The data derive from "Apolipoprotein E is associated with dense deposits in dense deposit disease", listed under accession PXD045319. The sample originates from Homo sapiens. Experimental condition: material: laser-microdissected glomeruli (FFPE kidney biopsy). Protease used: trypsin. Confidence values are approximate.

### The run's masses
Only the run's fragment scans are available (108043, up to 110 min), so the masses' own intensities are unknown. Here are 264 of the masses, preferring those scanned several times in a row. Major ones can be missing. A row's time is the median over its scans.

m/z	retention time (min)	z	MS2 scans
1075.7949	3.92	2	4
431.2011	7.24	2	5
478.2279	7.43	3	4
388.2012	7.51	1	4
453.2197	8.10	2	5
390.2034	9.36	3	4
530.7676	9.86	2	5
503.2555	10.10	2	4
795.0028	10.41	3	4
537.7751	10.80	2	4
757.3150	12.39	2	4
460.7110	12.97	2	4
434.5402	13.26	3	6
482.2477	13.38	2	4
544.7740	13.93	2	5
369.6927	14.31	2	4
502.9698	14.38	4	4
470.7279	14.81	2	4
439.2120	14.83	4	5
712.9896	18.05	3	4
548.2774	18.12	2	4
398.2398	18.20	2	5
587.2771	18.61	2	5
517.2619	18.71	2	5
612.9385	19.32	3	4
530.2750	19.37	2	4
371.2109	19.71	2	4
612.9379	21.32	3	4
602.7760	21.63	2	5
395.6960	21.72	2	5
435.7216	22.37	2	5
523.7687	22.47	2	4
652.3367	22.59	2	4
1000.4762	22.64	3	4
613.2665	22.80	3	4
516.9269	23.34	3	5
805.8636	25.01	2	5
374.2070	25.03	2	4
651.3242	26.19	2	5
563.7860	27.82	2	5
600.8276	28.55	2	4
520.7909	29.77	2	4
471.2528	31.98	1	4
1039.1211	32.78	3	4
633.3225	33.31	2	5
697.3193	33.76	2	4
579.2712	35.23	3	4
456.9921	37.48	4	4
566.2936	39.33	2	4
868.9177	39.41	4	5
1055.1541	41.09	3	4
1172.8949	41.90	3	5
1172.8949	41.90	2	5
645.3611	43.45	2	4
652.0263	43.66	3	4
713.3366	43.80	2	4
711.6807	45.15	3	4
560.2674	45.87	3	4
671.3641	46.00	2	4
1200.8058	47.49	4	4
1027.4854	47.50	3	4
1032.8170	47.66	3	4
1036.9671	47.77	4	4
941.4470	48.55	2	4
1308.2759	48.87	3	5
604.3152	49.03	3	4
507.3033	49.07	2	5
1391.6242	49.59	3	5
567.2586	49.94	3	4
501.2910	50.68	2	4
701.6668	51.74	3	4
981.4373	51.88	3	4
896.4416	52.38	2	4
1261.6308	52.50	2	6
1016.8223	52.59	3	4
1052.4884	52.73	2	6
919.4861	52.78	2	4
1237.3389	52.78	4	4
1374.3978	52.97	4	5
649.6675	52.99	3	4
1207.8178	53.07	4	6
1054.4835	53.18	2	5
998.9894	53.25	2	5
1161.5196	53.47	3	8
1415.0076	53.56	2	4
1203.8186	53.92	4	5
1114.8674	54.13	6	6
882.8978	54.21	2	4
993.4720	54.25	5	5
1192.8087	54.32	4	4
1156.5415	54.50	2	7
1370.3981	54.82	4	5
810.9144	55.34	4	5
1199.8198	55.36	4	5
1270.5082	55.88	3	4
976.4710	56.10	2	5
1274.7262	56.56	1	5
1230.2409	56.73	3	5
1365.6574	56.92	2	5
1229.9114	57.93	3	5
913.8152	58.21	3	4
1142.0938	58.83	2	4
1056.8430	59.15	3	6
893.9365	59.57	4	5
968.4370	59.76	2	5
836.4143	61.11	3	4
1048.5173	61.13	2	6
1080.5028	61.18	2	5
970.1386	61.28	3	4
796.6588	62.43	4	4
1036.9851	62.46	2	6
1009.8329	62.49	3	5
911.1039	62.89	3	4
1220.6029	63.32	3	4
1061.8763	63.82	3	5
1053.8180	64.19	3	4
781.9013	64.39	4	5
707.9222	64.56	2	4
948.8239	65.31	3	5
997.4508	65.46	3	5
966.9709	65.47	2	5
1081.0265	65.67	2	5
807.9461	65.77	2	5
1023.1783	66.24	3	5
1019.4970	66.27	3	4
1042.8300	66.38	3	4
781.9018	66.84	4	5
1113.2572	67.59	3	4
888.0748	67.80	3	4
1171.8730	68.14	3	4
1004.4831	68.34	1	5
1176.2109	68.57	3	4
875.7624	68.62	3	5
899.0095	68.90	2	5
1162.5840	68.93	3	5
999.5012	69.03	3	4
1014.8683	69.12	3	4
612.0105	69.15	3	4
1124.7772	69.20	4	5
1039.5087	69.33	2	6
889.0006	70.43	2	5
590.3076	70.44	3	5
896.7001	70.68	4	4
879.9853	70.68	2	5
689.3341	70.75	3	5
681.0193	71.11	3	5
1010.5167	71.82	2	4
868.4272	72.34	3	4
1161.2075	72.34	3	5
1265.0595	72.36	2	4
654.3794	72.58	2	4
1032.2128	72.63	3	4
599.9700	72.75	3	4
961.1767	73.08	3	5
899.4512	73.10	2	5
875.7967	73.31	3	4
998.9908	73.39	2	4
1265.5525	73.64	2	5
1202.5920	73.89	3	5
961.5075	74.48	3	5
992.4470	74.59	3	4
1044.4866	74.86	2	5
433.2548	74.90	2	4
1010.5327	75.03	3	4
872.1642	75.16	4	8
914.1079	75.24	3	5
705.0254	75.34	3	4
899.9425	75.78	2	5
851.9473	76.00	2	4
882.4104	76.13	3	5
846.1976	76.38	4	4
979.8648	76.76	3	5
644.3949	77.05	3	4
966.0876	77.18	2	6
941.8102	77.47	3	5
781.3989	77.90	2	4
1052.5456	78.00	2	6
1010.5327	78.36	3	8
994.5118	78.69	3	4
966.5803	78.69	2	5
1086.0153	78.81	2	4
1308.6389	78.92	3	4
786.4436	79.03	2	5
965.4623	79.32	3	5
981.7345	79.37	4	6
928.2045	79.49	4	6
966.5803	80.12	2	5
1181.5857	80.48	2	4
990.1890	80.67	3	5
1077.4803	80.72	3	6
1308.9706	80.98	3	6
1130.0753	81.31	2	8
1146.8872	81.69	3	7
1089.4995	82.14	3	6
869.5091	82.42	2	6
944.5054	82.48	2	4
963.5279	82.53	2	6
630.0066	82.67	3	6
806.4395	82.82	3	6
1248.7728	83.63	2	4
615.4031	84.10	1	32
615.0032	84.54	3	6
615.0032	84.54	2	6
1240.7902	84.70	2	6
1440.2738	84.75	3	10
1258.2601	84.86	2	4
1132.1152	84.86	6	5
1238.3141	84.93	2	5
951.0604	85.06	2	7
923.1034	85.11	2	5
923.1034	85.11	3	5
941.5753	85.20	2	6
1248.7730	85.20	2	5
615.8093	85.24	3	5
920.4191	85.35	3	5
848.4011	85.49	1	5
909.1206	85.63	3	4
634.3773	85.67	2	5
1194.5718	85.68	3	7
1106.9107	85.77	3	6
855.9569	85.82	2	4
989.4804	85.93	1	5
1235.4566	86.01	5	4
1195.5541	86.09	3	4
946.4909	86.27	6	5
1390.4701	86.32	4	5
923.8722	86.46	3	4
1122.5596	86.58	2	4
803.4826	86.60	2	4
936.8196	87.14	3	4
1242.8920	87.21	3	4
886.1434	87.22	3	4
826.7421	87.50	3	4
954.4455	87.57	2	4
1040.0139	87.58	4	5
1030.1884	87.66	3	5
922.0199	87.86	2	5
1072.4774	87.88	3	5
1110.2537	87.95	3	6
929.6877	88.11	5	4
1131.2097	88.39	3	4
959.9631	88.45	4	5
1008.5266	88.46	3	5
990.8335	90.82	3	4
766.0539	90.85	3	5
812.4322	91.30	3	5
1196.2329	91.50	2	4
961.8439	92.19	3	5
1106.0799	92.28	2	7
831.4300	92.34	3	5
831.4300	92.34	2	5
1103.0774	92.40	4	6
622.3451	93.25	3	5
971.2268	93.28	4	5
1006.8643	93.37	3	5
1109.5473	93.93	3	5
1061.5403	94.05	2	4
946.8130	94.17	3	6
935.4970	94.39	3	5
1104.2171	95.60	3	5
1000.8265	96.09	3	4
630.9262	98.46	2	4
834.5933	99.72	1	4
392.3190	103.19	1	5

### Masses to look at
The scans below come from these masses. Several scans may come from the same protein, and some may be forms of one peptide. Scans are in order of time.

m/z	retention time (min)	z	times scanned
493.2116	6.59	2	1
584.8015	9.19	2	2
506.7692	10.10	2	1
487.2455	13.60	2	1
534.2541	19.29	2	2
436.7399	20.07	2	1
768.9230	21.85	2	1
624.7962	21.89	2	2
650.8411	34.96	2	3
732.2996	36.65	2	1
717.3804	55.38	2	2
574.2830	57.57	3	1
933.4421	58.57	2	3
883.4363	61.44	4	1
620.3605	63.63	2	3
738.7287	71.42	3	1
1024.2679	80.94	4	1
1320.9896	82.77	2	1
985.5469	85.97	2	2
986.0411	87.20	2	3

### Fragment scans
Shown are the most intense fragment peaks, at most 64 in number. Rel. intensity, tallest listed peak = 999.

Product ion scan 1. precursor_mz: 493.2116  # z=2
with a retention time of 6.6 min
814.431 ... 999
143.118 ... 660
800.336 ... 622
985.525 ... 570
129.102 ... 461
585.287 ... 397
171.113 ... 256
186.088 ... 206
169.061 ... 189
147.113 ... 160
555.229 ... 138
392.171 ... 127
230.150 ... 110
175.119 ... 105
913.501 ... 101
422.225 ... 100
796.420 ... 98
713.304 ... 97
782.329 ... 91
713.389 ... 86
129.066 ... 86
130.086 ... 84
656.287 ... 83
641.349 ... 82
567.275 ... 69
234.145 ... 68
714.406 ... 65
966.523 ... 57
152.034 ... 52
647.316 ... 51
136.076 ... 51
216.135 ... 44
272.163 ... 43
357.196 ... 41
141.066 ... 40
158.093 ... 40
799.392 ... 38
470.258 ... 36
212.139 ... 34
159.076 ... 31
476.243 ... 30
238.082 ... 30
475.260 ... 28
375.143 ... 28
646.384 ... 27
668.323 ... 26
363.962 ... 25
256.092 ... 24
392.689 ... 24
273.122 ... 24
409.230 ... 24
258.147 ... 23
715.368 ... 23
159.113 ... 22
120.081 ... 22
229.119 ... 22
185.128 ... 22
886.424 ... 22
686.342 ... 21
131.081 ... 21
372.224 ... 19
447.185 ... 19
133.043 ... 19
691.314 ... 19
Marked peaks:
| m/z | ion |
|---|---|
| 800.336 | y7 |
| 186.088 | b2 |
| 169.061 | b2-NH3 |
| 555.229 | y4 |
| 392.171 | y3 |
| 175.119 | y1 |
| 713.304 | y6 |
| 782.329 | y7-H2O |
| 656.287 | y5 |
| 136.076 | imm Y |
| 158.093 | a2 |
| 375.143 | y3-NH3 |
| 256.092 | b3-NH3 |
| 273.122 | b3 |
| 133.043 | imm C(cam) |
Candidate peptides: {"GQSGTYGC[Carbamidomethyl]R": "99%"}

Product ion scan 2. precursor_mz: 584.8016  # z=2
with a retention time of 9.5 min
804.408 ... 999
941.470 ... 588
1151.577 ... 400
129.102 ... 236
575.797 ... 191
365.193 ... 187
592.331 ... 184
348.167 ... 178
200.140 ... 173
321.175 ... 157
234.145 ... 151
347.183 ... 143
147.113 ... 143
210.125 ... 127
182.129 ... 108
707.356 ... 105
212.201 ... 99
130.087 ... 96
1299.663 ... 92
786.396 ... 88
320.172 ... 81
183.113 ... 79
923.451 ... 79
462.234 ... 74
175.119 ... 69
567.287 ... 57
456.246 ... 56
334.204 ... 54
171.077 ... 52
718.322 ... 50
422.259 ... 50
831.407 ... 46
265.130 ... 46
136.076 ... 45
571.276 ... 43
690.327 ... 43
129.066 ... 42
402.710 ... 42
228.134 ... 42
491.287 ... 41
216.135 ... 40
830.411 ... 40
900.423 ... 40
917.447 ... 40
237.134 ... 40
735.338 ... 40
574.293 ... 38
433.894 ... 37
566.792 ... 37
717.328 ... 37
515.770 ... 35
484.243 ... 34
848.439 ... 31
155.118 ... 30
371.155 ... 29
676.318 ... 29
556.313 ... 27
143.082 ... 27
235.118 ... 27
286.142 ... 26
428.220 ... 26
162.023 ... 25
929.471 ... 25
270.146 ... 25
Marked peaks:
| m/z | ion |
|---|---|
| 804.408 | y8 |
| 941.470 | y9 |
| 129.102 | y1-H2O |
| 575.797 | parent-H2O^2+ |
| 365.193 | b3 |
| 592.331 | y6 |
| 348.167 | b3-NH3 |
| 200.140 | a2 |
| 321.175 | y3 |
| 234.145 | y2 |
| 347.183 | b3-H2O |
| 147.113 | y1 |
| 210.125 | b2-H2O |
| 707.356 | y7 |
| 130.087 | y1-NH3 |
| 786.396 | y8-H2O |
| 923.451 | y9-H2O |
| 462.234 | y9-H2O^2+ |
| 718.322 | b7-NH3 |
| 831.407 | b8-NH3 |
| 571.276 | internal-PDTGIS |
| 690.327 | y7-NH3 |
| 402.710 | y8^2+ |
| 228.134 | b2 |
| 491.287 | y5 |
| 216.135 | y2-H2O |
| 830.411 | b8-H2O |
| 917.447 | b9-H2O |
| 237.134 | internal-VH |
| 735.338 | b7 |
| 717.328 | b7-H2O |
| 484.243 | internal-PDTGI |
| 371.155 | internal-PDTG |
| 235.118 | internal-HP |
Candidate peptides: {"QVHPDTGISSK": "99%"}

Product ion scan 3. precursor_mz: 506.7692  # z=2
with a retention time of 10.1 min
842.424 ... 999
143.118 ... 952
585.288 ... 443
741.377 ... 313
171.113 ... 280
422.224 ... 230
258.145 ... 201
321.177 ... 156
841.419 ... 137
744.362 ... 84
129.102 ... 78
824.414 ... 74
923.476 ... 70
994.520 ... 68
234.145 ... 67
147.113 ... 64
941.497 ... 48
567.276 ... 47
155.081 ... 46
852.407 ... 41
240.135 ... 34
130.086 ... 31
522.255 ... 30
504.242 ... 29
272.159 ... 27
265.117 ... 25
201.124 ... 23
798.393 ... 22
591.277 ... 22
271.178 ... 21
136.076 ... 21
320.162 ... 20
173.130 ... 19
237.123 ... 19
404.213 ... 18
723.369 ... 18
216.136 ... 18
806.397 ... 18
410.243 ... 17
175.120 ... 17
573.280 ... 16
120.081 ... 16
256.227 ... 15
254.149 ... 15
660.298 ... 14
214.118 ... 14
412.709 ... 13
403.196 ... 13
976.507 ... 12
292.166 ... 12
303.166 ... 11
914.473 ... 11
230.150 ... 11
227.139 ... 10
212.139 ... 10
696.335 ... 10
Marked peaks:
| m/z | ion |
|---|---|
| 842.424 | y7 |
| 143.118 | a2 |
| 585.288 | y5 |
| 741.377 | y6 |
| 171.113 | b2 |
| 422.224 | y4 |
| 258.145 | internal-TK[Formyl] |
| 321.177 | y3 |
| 129.102 | y1-H2O |
| 824.414 | y7-H2O |
| 923.476 | y8-H2O |
| 234.145 | y2 |
| 147.113 | y1 |
| 941.497 | y8 |
| 567.276 | y5-H2O |
| 240.135 | internal-TK[Formyl]-H2O |
| 130.086 | y1-NH3 |
| 522.255 | internal-TK[Formyl]YT |
| 272.159 | b3 |
| 265.117 | internal-YT |
| 201.124 | internal-VT |
| 136.076 | imm Y |
| 320.162 | internal-K[Formyl]Y |
| 173.130 | internal-VT-CO |
| 237.123 | internal-YT-CO |
| 404.213 | y4-H2O |
| 723.369 | y6-H2O |
| 216.136 | y2-H2O |
| 410.243 | b4-H2O |
| 254.149 | b3-H2O |
| 412.709 | y7-H2O^2+ |
| 292.166 | internal-K[Formyl]Y-CO |
| 303.166 | y3-H2O |
| 230.150 | internal-TK[Formyl]-CO |
Candidate peptides: {"AVTK[Formyl]YTSSK": "90%"}

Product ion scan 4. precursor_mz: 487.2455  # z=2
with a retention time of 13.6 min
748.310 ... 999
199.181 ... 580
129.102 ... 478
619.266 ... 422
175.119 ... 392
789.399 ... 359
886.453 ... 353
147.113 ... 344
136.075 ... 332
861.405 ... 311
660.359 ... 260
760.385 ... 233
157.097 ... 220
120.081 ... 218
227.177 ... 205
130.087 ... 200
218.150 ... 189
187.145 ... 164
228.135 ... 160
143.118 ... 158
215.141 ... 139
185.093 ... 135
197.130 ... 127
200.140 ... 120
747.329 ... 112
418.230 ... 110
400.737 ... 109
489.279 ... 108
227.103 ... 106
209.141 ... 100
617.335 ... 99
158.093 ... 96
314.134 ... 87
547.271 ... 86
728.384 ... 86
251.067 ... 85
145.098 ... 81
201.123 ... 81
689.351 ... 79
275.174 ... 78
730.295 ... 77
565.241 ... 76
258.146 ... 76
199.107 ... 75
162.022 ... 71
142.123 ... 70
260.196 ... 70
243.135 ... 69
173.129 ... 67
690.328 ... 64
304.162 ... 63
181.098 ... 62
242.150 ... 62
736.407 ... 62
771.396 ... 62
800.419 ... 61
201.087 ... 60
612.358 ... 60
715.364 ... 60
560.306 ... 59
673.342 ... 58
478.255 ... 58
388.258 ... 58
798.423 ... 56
Marked peaks:
| m/z | ion |
|---|---|
| 129.102 | y1-H2O |
| 789.399 | y7 |
| 886.453 | y8 |
| 147.113 | y1 |
| 660.359 | y6 |
| 157.097 | a2 |
| 130.087 | y1-NH3 |
| 218.150 | y2 |
| 185.093 | b2 |
| 200.140 | y2-H2O |
| 418.230 | y4 |
| 314.134 | b3 |
| 547.271 | y5 |
| 201.123 | y2-NH3 |
| 771.396 | y7-H2O |
Candidate peptides: {"SPELQ[Deamidated]AEAK": "99%"}

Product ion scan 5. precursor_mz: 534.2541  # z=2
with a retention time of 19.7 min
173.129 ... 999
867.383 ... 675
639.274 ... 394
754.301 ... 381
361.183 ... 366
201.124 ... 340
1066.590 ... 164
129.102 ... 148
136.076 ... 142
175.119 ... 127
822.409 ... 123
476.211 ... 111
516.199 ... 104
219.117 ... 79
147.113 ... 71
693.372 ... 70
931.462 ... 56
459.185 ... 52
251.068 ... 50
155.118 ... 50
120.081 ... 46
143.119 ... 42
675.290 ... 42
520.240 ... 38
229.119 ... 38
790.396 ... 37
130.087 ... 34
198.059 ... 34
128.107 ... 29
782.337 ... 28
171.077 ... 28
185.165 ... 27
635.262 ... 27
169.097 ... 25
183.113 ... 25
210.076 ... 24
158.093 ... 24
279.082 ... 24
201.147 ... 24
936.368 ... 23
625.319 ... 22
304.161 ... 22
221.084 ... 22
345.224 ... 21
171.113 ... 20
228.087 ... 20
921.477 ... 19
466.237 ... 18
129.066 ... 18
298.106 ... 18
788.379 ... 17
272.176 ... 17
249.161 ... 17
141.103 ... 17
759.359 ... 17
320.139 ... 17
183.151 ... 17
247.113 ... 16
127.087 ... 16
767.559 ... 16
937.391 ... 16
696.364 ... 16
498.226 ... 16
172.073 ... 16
Marked peaks:
| m/z | ion |
|---|---|
| 173.129 | a2 |
| 867.383 | y7 |
| 639.274 | y5 |
| 754.301 | y6 |
| 361.183 | y3 |
| 201.124 | b2 |
| 136.076 | imm Y |
| 175.119 | y1 |
| 476.211 | y4 |
| 459.185 | y4-NH3 |
| 229.119 | internal-ID |
| 183.113 | b2-H2O |
| 158.093 | y1-NH3 |
| 304.161 | y2 |
| 320.139 | y5^2+ |
Candidate peptides: {"TVIDYN[Deamidated]GER": "99%"}

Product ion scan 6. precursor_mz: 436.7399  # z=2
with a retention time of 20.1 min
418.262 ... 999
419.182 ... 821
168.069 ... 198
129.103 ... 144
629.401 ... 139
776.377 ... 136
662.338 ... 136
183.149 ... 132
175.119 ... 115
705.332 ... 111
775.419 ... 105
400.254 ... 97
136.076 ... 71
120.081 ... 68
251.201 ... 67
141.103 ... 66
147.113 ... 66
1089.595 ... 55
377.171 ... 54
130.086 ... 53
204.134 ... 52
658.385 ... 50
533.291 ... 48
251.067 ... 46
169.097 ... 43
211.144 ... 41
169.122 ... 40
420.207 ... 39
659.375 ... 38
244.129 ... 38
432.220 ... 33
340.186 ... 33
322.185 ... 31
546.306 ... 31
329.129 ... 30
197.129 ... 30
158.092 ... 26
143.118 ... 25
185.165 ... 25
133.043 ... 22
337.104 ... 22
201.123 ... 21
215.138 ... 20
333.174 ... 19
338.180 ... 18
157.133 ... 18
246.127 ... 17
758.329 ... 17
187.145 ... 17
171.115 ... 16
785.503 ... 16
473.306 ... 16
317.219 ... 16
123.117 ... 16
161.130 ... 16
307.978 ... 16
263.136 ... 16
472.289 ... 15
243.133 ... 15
Marked peaks:
| m/z | ion |
|---|---|
| 129.103 | y1-H2O |
| 662.338 | y6 |
| 183.149 | a2 |
| 775.419 | y7 |
| 147.113 | y1 |
| 130.086 | y1-NH3 |
| 204.134 | y2 |
| 533.291 | y5 |
| 211.144 | b2 |
| 420.207 | y4 |
| 340.186 | b3 |
| 333.174 | y3 |
Candidate peptides: {"PLELSEGK": "99%"}

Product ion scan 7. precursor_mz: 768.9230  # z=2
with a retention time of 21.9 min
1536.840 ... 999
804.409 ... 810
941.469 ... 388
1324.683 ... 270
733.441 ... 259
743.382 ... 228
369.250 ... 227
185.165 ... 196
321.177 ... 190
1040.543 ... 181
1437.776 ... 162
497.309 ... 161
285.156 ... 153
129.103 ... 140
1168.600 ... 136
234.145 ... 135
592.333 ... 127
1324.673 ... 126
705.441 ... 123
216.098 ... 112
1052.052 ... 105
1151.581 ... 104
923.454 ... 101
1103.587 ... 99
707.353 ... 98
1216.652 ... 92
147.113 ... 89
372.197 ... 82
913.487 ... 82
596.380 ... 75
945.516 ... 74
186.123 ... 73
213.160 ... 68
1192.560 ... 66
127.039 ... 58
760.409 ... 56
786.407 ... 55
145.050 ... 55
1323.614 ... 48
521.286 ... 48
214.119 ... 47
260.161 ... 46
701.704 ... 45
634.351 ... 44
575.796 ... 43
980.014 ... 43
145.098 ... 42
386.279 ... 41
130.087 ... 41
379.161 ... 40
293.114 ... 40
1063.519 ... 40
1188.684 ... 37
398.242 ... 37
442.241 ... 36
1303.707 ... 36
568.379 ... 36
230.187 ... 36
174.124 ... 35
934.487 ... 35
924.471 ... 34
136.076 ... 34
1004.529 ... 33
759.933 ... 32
Against scan 2, the neutral mass is about 368.24 Da heavier. Recurring here: that scan's y1, y2, y3, y6, y7, y8 and y9. Moved by the same mass: scan 2's b2 to 596.380 (b5 here), b3 to 733.441 (b6 here), b7 to 1103.587 (b10 here).
Marked peaks:
| m/z | ion |
|---|---|
| 1536.840 | parent |
| 804.409 | y8 |
| 941.469 | y9 |
| 1324.683 | y12 |
| 733.441 | b6 |
| 369.250 | b3 |
| 185.165 | a2 |
| 321.177 | y3 |
| 1040.543 | y10 |
| 1437.776 | y13 |
| 497.309 | b4 |
| 285.156 | internal-K[Formyl]Q |
| 129.103 | y1-H2O |
| 1168.600 | y11 |
| 234.145 | y2 |
| 592.333 | y6 |
| 705.441 | a6 |
| 1151.581 | y11-NH3 |
| 923.454 | y9-H2O |
| 1103.587 | b10 |
| 707.353 | y7 |
| 1216.652 | b11 |
| 147.113 | y1 |
| 596.380 | b5 |
| 945.516 | b8 |
| 213.160 | b2 |
| 760.409 | parent-NH3^2+ |
| 786.407 | y8-H2O |
| 521.286 | internal-K[Formyl]QVH |
| 575.796 | y11-H2O^2+ |
| 130.087 | y1-NH3 |
| 398.242 | internal-LK[Formyl]Q |
| 1303.707 | b12 |
| 568.379 | a5 |
Candidate peptides: {"VLK[Formyl]QVHPDTGISSK": "90%"}

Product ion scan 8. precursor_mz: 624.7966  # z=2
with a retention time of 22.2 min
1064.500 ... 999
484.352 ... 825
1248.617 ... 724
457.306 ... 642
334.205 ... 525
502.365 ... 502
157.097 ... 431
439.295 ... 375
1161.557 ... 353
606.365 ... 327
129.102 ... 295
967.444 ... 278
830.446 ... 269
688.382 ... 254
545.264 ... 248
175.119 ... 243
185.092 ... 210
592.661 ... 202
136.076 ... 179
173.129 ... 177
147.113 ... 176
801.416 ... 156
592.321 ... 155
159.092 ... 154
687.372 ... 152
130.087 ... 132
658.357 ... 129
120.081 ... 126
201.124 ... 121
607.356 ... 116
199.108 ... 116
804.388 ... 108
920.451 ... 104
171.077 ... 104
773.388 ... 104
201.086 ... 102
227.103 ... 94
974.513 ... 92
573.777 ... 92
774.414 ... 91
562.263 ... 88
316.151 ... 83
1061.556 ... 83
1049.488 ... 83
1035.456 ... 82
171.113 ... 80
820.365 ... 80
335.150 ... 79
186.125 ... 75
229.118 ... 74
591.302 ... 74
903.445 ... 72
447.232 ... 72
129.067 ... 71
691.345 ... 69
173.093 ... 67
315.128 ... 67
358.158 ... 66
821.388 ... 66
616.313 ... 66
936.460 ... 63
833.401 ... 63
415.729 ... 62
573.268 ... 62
Marked peaks:
| m/z | ion |
|---|---|
| 1064.500 | y9 |
| 157.097 | a2 |
| 1161.557 | y10 |
| 967.444 | y8 |
| 175.119 | y1 |
| 185.092 | b2 |
| 136.076 | imm Y |
| 804.388 | y7 |
| 562.263 | y5 |
| 316.151 | internal-LDS |
| 447.232 | y4 |
Candidate peptides: {"SPPYQ[Deamidated]LDSQGR": "90%"}

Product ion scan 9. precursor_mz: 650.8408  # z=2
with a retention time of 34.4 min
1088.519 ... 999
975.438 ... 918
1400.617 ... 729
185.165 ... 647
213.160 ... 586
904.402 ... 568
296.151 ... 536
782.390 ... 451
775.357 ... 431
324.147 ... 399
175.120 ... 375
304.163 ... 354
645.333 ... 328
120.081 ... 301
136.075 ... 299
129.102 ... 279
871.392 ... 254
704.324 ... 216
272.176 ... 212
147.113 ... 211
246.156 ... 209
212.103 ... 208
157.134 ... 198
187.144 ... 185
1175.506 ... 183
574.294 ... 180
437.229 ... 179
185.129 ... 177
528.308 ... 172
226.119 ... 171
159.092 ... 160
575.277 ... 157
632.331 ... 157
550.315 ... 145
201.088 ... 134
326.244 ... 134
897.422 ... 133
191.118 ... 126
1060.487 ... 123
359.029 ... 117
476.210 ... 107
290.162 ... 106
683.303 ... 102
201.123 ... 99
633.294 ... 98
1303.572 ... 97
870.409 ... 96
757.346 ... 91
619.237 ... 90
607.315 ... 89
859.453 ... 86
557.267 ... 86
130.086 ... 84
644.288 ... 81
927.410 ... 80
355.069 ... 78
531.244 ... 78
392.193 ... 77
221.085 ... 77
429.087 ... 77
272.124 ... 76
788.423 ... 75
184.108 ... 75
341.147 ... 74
Marked peaks:
| m/z | ion |
|---|---|
| 1088.519 | y10 |
| 975.438 | y9 |
| 185.165 | a2 |
| 213.160 | b2 |
| 904.402 | y8 |
| 775.357 | y7 |
| 175.120 | y1 |
| 304.163 | y2 |
| 704.324 | y6 |
| 575.277 | y5 |
| 326.244 | b3 |
| 476.210 | y4 |
| 757.346 | y7-H2O |
| 557.267 | y5-H2O |
| 272.124 | internal-AEA |
Candidate peptides: {"LVLAEAQ[Deamidated]VGDER": "99%"}

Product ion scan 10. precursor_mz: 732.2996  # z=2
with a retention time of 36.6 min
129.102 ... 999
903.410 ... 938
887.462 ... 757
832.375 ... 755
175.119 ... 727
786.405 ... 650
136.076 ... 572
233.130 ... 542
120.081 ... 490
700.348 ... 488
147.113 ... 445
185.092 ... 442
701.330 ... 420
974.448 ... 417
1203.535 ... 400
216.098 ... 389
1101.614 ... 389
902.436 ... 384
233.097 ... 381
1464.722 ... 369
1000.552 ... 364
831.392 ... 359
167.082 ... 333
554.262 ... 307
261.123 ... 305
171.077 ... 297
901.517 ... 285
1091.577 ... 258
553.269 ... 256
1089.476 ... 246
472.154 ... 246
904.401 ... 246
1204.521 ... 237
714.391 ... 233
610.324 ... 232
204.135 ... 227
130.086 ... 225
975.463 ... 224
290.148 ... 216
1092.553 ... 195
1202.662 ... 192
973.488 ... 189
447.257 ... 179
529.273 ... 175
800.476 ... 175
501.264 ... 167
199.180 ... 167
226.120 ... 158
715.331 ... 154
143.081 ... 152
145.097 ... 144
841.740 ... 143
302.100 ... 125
Marked peaks:
| m/z | ion |
|---|---|
| 903.410 | y7 |
| 832.375 | y6 |
| 175.119 | y1 |
| 136.076 | imm Y |
| 120.081 | imm F |
| 701.330 | y5 |
| 974.448 | y8 |
| 233.097 | a2 |
| 554.262 | y4 |
| 1089.476 | y9 |
| 472.154 | b4-H2O |
| 290.148 | y2 |
Candidate peptides: {"EMNDAAMFYTN[Deamidated]R": "99%"}

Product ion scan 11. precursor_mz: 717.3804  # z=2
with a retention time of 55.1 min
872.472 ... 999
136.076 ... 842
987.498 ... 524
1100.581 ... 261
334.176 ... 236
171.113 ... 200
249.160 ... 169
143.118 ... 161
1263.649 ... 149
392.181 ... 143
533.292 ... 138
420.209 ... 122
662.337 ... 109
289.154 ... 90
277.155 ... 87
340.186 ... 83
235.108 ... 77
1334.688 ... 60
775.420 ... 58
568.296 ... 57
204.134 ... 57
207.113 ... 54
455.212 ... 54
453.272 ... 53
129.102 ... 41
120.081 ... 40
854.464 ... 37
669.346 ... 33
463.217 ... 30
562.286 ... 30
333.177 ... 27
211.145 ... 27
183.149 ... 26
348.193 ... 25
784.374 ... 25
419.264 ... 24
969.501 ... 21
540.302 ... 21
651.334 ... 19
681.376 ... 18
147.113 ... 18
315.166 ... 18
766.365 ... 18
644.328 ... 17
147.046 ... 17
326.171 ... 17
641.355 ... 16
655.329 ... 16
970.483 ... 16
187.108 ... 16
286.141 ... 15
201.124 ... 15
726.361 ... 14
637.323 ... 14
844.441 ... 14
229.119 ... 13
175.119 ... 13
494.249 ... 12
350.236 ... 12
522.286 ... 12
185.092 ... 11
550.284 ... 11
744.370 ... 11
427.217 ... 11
Against scan 6, this peptide measures about 561.28 Da heavier. Shared peaks include that scan's y1, y2, y3, y4, y5, y6 and y7.
Marked peaks:
| m/z | ion |
|---|---|
| 872.472 | y8 |
| 136.076 | imm Y |
| 987.498 | y9 |
| 1100.581 | y10 |
| 334.176 | b3 |
| 171.113 | b2 |
| 249.160 | internal-YL-CO |
| 143.118 | a2 |
| 1263.649 | y11 |
| 392.181 | internal-YLD |
| 533.292 | y5 |
| 420.209 | y4 |
| 662.337 | y6 |
| 277.155 | internal-YL |
| 340.186 | internal-PLE |
| 235.108 | internal-AY |
| 1334.688 | y12 |
| 775.420 | y7 |
| 204.134 | y2 |
| 207.113 | internal-AY-CO |
| 455.212 | internal-DPLE |
| 453.272 | internal-PLEL |
| 129.102 | y1-H2O |
| 854.464 | y8-H2O |
| 669.346 | internal-PLELSE |
| 463.217 | internal-AYLD |
| 562.286 | b5 |
| 333.177 | y3 |
| 211.145 | internal-PL |
| 183.149 | internal-PL-CO |
| 348.193 | internal-AYL |
| 540.302 | internal-PLELS |
| 147.113 | y1 |
| 315.166 | y3-H2O |
| 644.328 | y6-H2O |
| 326.171 | internal-LDP |
| 187.108 | y2-NH3 |
| 201.124 | internal-LS |
| 229.119 | internal-LD |
| 494.249 | y9^2+ |
Candidate peptides: {"VAYLDPLELSEGK": "99%"}

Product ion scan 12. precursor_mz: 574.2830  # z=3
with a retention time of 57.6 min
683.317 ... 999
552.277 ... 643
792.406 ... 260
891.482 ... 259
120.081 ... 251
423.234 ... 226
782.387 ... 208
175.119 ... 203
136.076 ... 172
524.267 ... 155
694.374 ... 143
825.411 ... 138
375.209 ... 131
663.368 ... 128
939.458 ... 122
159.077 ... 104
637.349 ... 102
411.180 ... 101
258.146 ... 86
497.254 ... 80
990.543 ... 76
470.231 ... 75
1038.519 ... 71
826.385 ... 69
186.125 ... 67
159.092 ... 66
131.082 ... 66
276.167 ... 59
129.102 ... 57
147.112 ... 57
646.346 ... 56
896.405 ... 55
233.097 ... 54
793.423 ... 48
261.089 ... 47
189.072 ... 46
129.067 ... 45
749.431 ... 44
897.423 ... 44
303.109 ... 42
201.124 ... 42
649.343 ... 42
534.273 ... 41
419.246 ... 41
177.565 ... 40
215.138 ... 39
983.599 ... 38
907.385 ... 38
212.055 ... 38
Marked peaks:
| m/z | ion |
|---|---|
| 683.317 | y5 |
| 552.277 | y4 |
| 120.081 | imm F |
| 423.234 | y3 |
| 782.387 | y6 |
| 175.119 | y1 |
| 524.267 | b4 |
| 694.374 | b6 |
| 825.411 | b7 |
| 939.458 | b8 |
| 637.349 | b5 |
| 411.180 | b3 |
| 470.231 | b8^2+ |
| 1038.519 | b9 |
| 276.167 | y2 |
| 233.097 | internal-ME-CO |
| 261.089 | internal-ME |
Candidate peptides: {"LC[Carbamidomethyl]HLLGMNVMEFTR": "99%"}
Probable second peptide in the scan: SAVVEMLIMR [z=2] - b2 159.077, b3 258.146, y3 419.246, y5 663.368, y6 792.406, y7 891.482, y8 990.543

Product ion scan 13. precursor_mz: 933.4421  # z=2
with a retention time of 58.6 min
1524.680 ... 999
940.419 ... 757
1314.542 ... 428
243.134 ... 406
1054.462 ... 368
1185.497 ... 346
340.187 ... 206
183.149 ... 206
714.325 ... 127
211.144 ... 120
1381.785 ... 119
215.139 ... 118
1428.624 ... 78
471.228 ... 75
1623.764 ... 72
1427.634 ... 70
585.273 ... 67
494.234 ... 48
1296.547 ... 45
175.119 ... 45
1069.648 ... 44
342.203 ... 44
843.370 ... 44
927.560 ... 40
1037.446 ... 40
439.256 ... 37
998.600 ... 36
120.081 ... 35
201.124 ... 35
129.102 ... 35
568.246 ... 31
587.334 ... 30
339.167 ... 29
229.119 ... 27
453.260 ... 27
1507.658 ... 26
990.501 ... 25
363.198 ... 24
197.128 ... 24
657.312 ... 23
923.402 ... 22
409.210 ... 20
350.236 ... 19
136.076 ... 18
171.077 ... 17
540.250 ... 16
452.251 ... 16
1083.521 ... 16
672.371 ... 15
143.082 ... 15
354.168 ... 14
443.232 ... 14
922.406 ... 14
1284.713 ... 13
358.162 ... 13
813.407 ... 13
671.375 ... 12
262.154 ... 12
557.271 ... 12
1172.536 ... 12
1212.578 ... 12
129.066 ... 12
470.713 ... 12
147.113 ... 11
Marked peaks: nothing assigned
Candidate peptides: unassigned

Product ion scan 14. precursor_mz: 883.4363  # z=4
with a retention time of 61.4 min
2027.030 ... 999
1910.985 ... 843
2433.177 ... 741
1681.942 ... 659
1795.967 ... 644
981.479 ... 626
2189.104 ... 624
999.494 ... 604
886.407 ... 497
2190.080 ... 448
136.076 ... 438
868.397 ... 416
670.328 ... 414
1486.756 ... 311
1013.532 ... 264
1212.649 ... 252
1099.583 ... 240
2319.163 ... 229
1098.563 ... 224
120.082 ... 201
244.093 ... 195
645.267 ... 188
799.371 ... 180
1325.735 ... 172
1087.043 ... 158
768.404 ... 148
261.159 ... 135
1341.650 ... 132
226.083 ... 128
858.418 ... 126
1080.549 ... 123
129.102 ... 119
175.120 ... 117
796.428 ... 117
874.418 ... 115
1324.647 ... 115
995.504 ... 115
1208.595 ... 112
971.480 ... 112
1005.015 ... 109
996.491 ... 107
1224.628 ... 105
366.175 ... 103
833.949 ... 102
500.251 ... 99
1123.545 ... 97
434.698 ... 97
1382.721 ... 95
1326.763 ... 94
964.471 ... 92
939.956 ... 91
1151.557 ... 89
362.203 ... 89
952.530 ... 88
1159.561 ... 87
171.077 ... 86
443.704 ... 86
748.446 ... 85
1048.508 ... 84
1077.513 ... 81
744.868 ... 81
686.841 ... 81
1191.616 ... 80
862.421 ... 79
Marked peaks:
| m/z | ion |
|---|---|
| 2027.030 | y18 |
| 2433.177 | y21 |
| 1681.942 | y15 |
| 981.479 | b9-H2O |
| 999.494 | b9 |
| 886.407 | b8 |
| 2190.080 | y19 |
| 136.076 | imm Y |
| 868.397 | b8-H2O |
| 670.328 | b6 |
| 1099.583 | y9 |
| 2319.163 | y20 |
| 1098.563 | b10 |
| 120.082 | imm F |
| 244.093 | internal-NE |
| 799.371 | b7 |
| 1087.043 | y19-NH3^2+ |
| 261.159 | y2 |
| 1341.650 | b12 |
| 226.083 | internal-NE-H2O |
| 858.418 | a8 |
| 1080.549 | b10-H2O |
| 129.102 | y1-H2O |
| 796.428 | y7 |
| 1208.595 | y21-NH3^2+ |
| 1005.015 | y18-H2O^2+ |
| 500.251 | b9^2+ |
| 434.698 | b8-H2O^2+ |
| 1151.557 | y20-NH3^2+ |
| 362.203 | y3 |
| 952.530 | y8 |
| 443.704 | b8^2+ |
| 748.446 | y13^2+ |
Candidate peptides: {"FAHTNVESLVNEYDDN[Deamidated]GEGIILFRPSHLTNK": "35%"}

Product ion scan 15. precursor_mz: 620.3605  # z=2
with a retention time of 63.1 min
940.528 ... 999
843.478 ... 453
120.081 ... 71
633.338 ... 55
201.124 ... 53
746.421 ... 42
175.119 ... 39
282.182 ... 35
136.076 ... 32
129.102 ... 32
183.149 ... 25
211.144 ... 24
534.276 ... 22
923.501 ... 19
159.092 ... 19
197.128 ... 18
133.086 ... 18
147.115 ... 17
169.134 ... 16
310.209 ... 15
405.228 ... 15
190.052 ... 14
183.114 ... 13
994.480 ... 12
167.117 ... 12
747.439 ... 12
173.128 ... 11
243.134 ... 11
Marked peaks:
| m/z | ion |
|---|---|
| 940.528 | y8 |
| 843.478 | y7 |
| 633.338 | y5 |
| 201.124 | b2 |
| 746.421 | y6 |
| 175.119 | y1 |
| 282.182 | b3-H2O |
| 183.149 | internal-PL-CO |
| 211.144 | internal-PL |
| 534.276 | y4 |
| 923.501 | y8-NH3 |
| 197.128 | internal-VP |
| 169.134 | internal-VP-CO |
| 405.228 | y3 |
| 183.114 | b2-H2O |
| 173.128 | a2 |
Candidate peptides: {"LSVPPLVEVMR": "99%"}

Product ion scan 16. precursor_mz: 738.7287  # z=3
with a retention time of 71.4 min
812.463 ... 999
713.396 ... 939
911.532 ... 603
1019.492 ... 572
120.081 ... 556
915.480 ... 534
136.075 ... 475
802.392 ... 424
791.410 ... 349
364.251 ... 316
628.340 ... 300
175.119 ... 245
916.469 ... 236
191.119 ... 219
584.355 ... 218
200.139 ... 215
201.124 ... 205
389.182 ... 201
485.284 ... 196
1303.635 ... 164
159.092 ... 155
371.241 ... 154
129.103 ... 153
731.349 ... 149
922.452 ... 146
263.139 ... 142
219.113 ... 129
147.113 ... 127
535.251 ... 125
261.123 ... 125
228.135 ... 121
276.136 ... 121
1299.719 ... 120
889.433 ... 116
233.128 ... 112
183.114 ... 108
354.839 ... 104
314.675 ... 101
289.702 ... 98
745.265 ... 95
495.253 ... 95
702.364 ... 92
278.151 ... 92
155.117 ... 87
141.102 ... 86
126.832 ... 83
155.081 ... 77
Marked peaks:
| m/z | ion |
|---|---|
| 812.463 | y7 |
| 713.396 | y6 |
| 911.532 | y8 |
| 120.081 | imm F |
| 915.480 | b8 |
| 136.075 | imm Y |
| 802.392 | b7 |
| 175.119 | y1 |
| 191.119 | a2 |
| 584.355 | y5 |
| 200.139 | internal-QV-CO |
| 389.182 | internal-PYQ |
| 485.284 | y4 |
| 1303.635 | b11 |
| 371.241 | y3 |
| 731.349 | b6 |
| 219.113 | b2 |
| 261.123 | internal-PY |
| 228.135 | internal-QV |
| 1299.719 | y11 |
| 233.128 | internal-PY-CO |
Candidate peptides: {"AFLDFHALPYQVVEVNPVR": "99%"}

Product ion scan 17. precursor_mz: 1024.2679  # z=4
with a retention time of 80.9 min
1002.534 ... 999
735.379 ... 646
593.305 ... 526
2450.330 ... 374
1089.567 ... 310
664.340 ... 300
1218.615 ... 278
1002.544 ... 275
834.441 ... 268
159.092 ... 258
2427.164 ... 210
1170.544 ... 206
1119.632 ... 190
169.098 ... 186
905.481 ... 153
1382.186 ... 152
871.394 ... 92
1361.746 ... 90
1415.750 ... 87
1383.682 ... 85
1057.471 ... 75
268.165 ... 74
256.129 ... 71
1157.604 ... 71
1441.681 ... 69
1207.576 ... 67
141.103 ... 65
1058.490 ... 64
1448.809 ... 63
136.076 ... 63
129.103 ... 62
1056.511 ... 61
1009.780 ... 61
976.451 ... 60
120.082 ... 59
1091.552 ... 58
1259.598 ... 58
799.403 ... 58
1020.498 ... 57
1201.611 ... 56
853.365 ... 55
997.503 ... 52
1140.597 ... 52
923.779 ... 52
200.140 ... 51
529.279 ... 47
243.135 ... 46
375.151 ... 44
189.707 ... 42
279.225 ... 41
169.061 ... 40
Marked peaks:
| m/z | ion |
|---|---|
| 1002.534 | y10 |
| 735.379 | y7 |
| 593.305 | y5 |
| 2450.330 | y24 |
| 1089.567 | y11 |
| 664.340 | y6 |
| 1218.615 | y12 |
| 834.441 | y8 |
| 159.092 | imm W |
| 2427.164 | b21 |
| 1170.544 | b9 |
| 169.098 | internal-PA |
| 905.481 | y9 |
| 1382.186 | b25^2+ |
| 871.394 | b7 |
| 1057.471 | b8 |
| 268.165 | internal-PAV |
| 256.129 | internal-SPA |
| 141.103 | internal-PA-CO |
| 136.076 | imm Y |
| 853.365 | b7-H2O |
| 243.135 | internal-IE |
Candidate peptides: {"LPEEWSQ[Deamidated]WLGGSSWPGYVRPLPPAAIESPAVAAPAYSR": "80%"}

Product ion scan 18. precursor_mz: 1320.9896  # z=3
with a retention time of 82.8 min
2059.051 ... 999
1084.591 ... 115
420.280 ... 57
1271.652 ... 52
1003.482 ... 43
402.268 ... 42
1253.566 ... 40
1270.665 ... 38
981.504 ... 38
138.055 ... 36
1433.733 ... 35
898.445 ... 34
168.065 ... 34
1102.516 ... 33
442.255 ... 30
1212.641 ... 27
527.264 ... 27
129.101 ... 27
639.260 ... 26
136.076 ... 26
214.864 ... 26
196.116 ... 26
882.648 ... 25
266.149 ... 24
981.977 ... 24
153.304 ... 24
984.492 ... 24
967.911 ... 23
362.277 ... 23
Marked peaks:
| m/z | ion |
|---|---|
| 2059.051 | y20 |
| 1084.591 | y10 |
| 1253.566 | b11 |
| 1270.665 | y12 |
| 981.504 | y19^2+ |
| 1433.733 | y13 |
| 898.445 | b8 |
| 527.264 | internal-PPGFGA |
| 639.260 | internal-PEEPGE |
| 136.076 | imm Y |
| 266.149 | internal-PAP |
Candidate peptides: {"VWLEDPASPEEPGEPAPVPPGFGAVYGEPDLVLEVSGR isolated at M+2": "60%"}

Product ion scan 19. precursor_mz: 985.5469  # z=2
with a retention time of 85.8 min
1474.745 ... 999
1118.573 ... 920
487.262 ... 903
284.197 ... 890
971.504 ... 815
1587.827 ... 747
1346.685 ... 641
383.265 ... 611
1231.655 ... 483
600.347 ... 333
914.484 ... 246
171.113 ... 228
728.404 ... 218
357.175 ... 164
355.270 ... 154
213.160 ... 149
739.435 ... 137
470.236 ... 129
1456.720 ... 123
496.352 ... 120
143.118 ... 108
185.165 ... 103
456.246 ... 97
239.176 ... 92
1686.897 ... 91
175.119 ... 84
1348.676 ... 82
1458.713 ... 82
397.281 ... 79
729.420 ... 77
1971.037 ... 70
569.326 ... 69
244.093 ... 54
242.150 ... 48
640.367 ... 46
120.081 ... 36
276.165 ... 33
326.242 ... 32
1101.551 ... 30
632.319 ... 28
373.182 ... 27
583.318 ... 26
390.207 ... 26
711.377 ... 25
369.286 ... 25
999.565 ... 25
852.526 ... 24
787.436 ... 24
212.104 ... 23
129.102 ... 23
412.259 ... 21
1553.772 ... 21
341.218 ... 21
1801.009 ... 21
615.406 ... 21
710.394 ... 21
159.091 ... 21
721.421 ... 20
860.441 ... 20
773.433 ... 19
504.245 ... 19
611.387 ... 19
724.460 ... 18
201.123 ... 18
Marked peaks:
| m/z | ion |
|---|---|
| 1474.745 | y12 |
| 1118.573 | y9 |
| 487.262 | y4 |
| 284.197 | b3 |
| 971.504 | y8 |
| 1587.827 | y13 |
| 1346.685 | y11 |
| 383.265 | b4 |
| 1231.655 | y10 |
| 600.347 | y5 |
| 914.484 | y7 |
| 171.113 | b2 |
| 728.404 | y6 |
| 357.175 | internal-IQD |
| 355.270 | a4 |
| 213.160 | internal-VI |
| 739.435 | b7 |
| 470.236 | y4-NH3 |
| 1456.720 | y12-H2O |
| 496.352 | b5 |
| 143.118 | a2 |
| 185.165 | internal-VI-CO |
| 456.246 | internal-VIQD |
| 1686.897 | y14 |
| 175.119 | y1 |
| 244.093 | internal-QD |
| 242.150 | internal-IQ |
| 120.081 | imm F |
| 276.165 | y2 |
| 326.242 | internal-IVI |
| 1101.551 | y9-NH3 |
| 373.182 | y3-NH3 |
| 583.318 | y5-NH3 |
| 390.207 | y3 |
| 711.377 | y6-NH3 |
| 852.526 | b8 |
| 212.104 | internal-PN |
| 341.218 | internal-VIQ |
| 710.394 | y6-H2O |
| 159.091 | imm W |
| 721.421 | b7-H2O |
| 504.245 | internal-QDIF |
Candidate peptides: {"AVIVIQDIFGWQLPNTR": "99%"}

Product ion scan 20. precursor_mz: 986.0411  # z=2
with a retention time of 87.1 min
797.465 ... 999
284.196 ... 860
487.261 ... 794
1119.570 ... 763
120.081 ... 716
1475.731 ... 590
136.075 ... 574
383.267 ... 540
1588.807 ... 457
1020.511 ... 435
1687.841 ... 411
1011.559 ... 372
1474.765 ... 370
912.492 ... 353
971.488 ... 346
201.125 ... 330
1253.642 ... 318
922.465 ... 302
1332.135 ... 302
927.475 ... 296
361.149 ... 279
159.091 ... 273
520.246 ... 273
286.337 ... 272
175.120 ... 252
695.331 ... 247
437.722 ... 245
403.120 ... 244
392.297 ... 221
Relative to scan 19, this peptide measures about 0.99 Da heavier. Recurring here: scan 19's b3, b4, y1 and y4. Shifted by that mass: scan 19's y9 to 1119.570, y12 to 1475.731, y13 to 1588.807.
Marked peaks:
| m/z | ion |
|---|---|
| 284.196 | b3 |
| 487.261 | y4 |
| 1119.570 | y9 |
| 120.081 | imm F |
| 1475.731 | y12 |
| 383.267 | b4 |
| 1588.807 | y13 |
| 159.091 | imm W |
| 175.120 | y1 |
Candidate peptides: {"AVIVIQDIFGWQ[Deamidated]LPNTR": "75%"}

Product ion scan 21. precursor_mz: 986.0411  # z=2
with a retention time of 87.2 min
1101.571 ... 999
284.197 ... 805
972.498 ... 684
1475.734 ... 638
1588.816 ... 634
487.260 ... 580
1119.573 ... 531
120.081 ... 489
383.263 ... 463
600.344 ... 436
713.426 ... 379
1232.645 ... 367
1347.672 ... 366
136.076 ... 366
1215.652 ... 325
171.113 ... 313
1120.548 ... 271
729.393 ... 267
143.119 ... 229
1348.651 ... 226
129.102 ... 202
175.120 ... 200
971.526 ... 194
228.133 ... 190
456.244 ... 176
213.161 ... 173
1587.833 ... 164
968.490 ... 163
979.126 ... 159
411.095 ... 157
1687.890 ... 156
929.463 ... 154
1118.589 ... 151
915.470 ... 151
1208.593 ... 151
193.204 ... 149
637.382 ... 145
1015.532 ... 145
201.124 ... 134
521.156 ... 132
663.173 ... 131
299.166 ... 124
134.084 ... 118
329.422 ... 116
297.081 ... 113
Against scan 19, this peptide measures about 0.99 Da heavier. Recurring here: scan 19's b2, b3, b4, y1, y4 and y5. Moved by the same mass: that scan's y6 to 729.393, y7 to 915.470, y8 to 972.498, y9 to 1119.573, y10 to 1232.645.
Marked peaks:
| m/z | ion |
|---|---|
| 284.197 | b3 |
| 972.498 | y8 |
| 1475.734 | y12 |
| 1588.816 | y13 |
| 487.260 | y4 |
| 1119.573 | y9 |
| 120.081 | imm F |
| 383.263 | b4 |
| 600.344 | y5 |
| 1232.645 | y10 |
| 1347.672 | y11 |
| 171.113 | b2 |
| 729.393 | y6 |
| 143.119 | a2 |
| 175.120 | y1 |
| 456.244 | internal-VIQD |
| 213.161 | internal-VI |
| 1687.890 | y14 |
| 915.470 | y7 |
Candidate peptides: {"AVIVIQDIFGWQ[Deamidated]LPNTR": "99%"}

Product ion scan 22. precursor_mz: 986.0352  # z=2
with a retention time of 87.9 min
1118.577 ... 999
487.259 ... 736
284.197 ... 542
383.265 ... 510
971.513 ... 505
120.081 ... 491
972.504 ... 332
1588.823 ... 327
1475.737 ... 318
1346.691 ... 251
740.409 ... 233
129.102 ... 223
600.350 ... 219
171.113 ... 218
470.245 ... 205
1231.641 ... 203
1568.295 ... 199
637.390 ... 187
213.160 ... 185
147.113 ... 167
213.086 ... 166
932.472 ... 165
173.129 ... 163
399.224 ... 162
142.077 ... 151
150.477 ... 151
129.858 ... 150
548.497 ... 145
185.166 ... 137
Same precursor as scan 21. A modification may sit on another residue here, which would move the fragments between the two sites. Shared peaks include that scan's b2, b3, b4, y4, y5, y12 and y13.
Marked peaks:
| m/z | ion |
|---|---|
| 1118.577 | y9 |
| 487.259 | y4 |
| 284.197 | b3 |
| 383.265 | b4 |
| 971.513 | y8 |
| 120.081 | imm F |
| 1588.823 | y13 |
| 1475.737 | y12 |
| 1346.691 | y11 |
| 740.409 | b7 |
| 600.350 | y5 |
| 171.113 | b2 |
| 470.245 | y4-NH3 |
| 1231.641 | y10 |
| 213.160 | internal-VI |
| 185.166 | internal-VI-CO |
Candidate peptides: {"AVIVIQ[Deamidated]DIFGWQLPNTR": "99%"}

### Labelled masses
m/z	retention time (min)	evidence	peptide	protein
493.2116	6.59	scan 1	GQSGTYGC[Carbamidomethyl]R	BCAM
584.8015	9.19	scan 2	QVHPDTGISSK	H2BC9 (or a close relative)
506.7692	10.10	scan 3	AVTK[Formyl]YTSSK	H2BC9 (or a close relative)
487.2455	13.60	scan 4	SPELQ[Deamidated]AEAK	APOA2
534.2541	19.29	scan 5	TVIDYN[Deamidated]GER	P4HB
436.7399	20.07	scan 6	PLELSEGK	BCAM
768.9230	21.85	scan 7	VLK[Formyl]QVHPDTGISSK	H2BC9 (or a close relative)
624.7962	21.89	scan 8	SPPYQ[Deamidated]LDSQGR	BCAM
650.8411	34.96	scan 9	LVLAEAQ[Deamidated]VGDER	BCAM
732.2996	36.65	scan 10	EMNDAAMFYTN[Deamidated]R	CAP1
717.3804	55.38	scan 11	VAYLDPLELSEGK	BCAM
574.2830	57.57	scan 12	LC[Carbamidomethyl]HLLGMNVMEFTR	MYH10
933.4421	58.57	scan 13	unknown	-
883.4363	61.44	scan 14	FAHTNVESLVNEYDDN[Deamidated]GEGIILFRPSHLTNK (only a guess)	PDIA3, if the peptide is right
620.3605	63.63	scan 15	LSVPPLVEVMR	BCAM
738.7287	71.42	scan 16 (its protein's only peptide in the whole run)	AFLDFHALPYQVVEVNPVR	PTGES2 (rests on one peptide)
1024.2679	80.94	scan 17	LPEEWSQ[Deamidated]WLGGSSWPGYVRPLPPAAIESPAVAAPAYSR (uncertain)	HSPB1, if the peptide is right
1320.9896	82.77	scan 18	VWLEDPASPEEPGEPAPVPPGFGAVYGEPDLVLEVSGR isolated at M+2 (uncertain)	KBTBD11, if the peptide is right
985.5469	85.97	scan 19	AVIVIQDIFGWQLPNTR	CMBL
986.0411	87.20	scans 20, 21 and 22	AVIVIQDIFGWQ[Deamidated]LPNTR	CMBL

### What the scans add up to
- Scans 1, 6, 8, 9, 11 and 15: 6 peptides of Basal cell adhesion molecule (BCAM, P50895). These scans cover residues 35-45, 99-121, 330-338 and 358-370 of its 628 residues.
- Scans 2, 3 and 7: 3 peptides of Histone H2B type 1-H (H2BC9, Q93079). These scans cover residues 45-58 and 118-126 of its 126 residues. Each could also come from a close relative.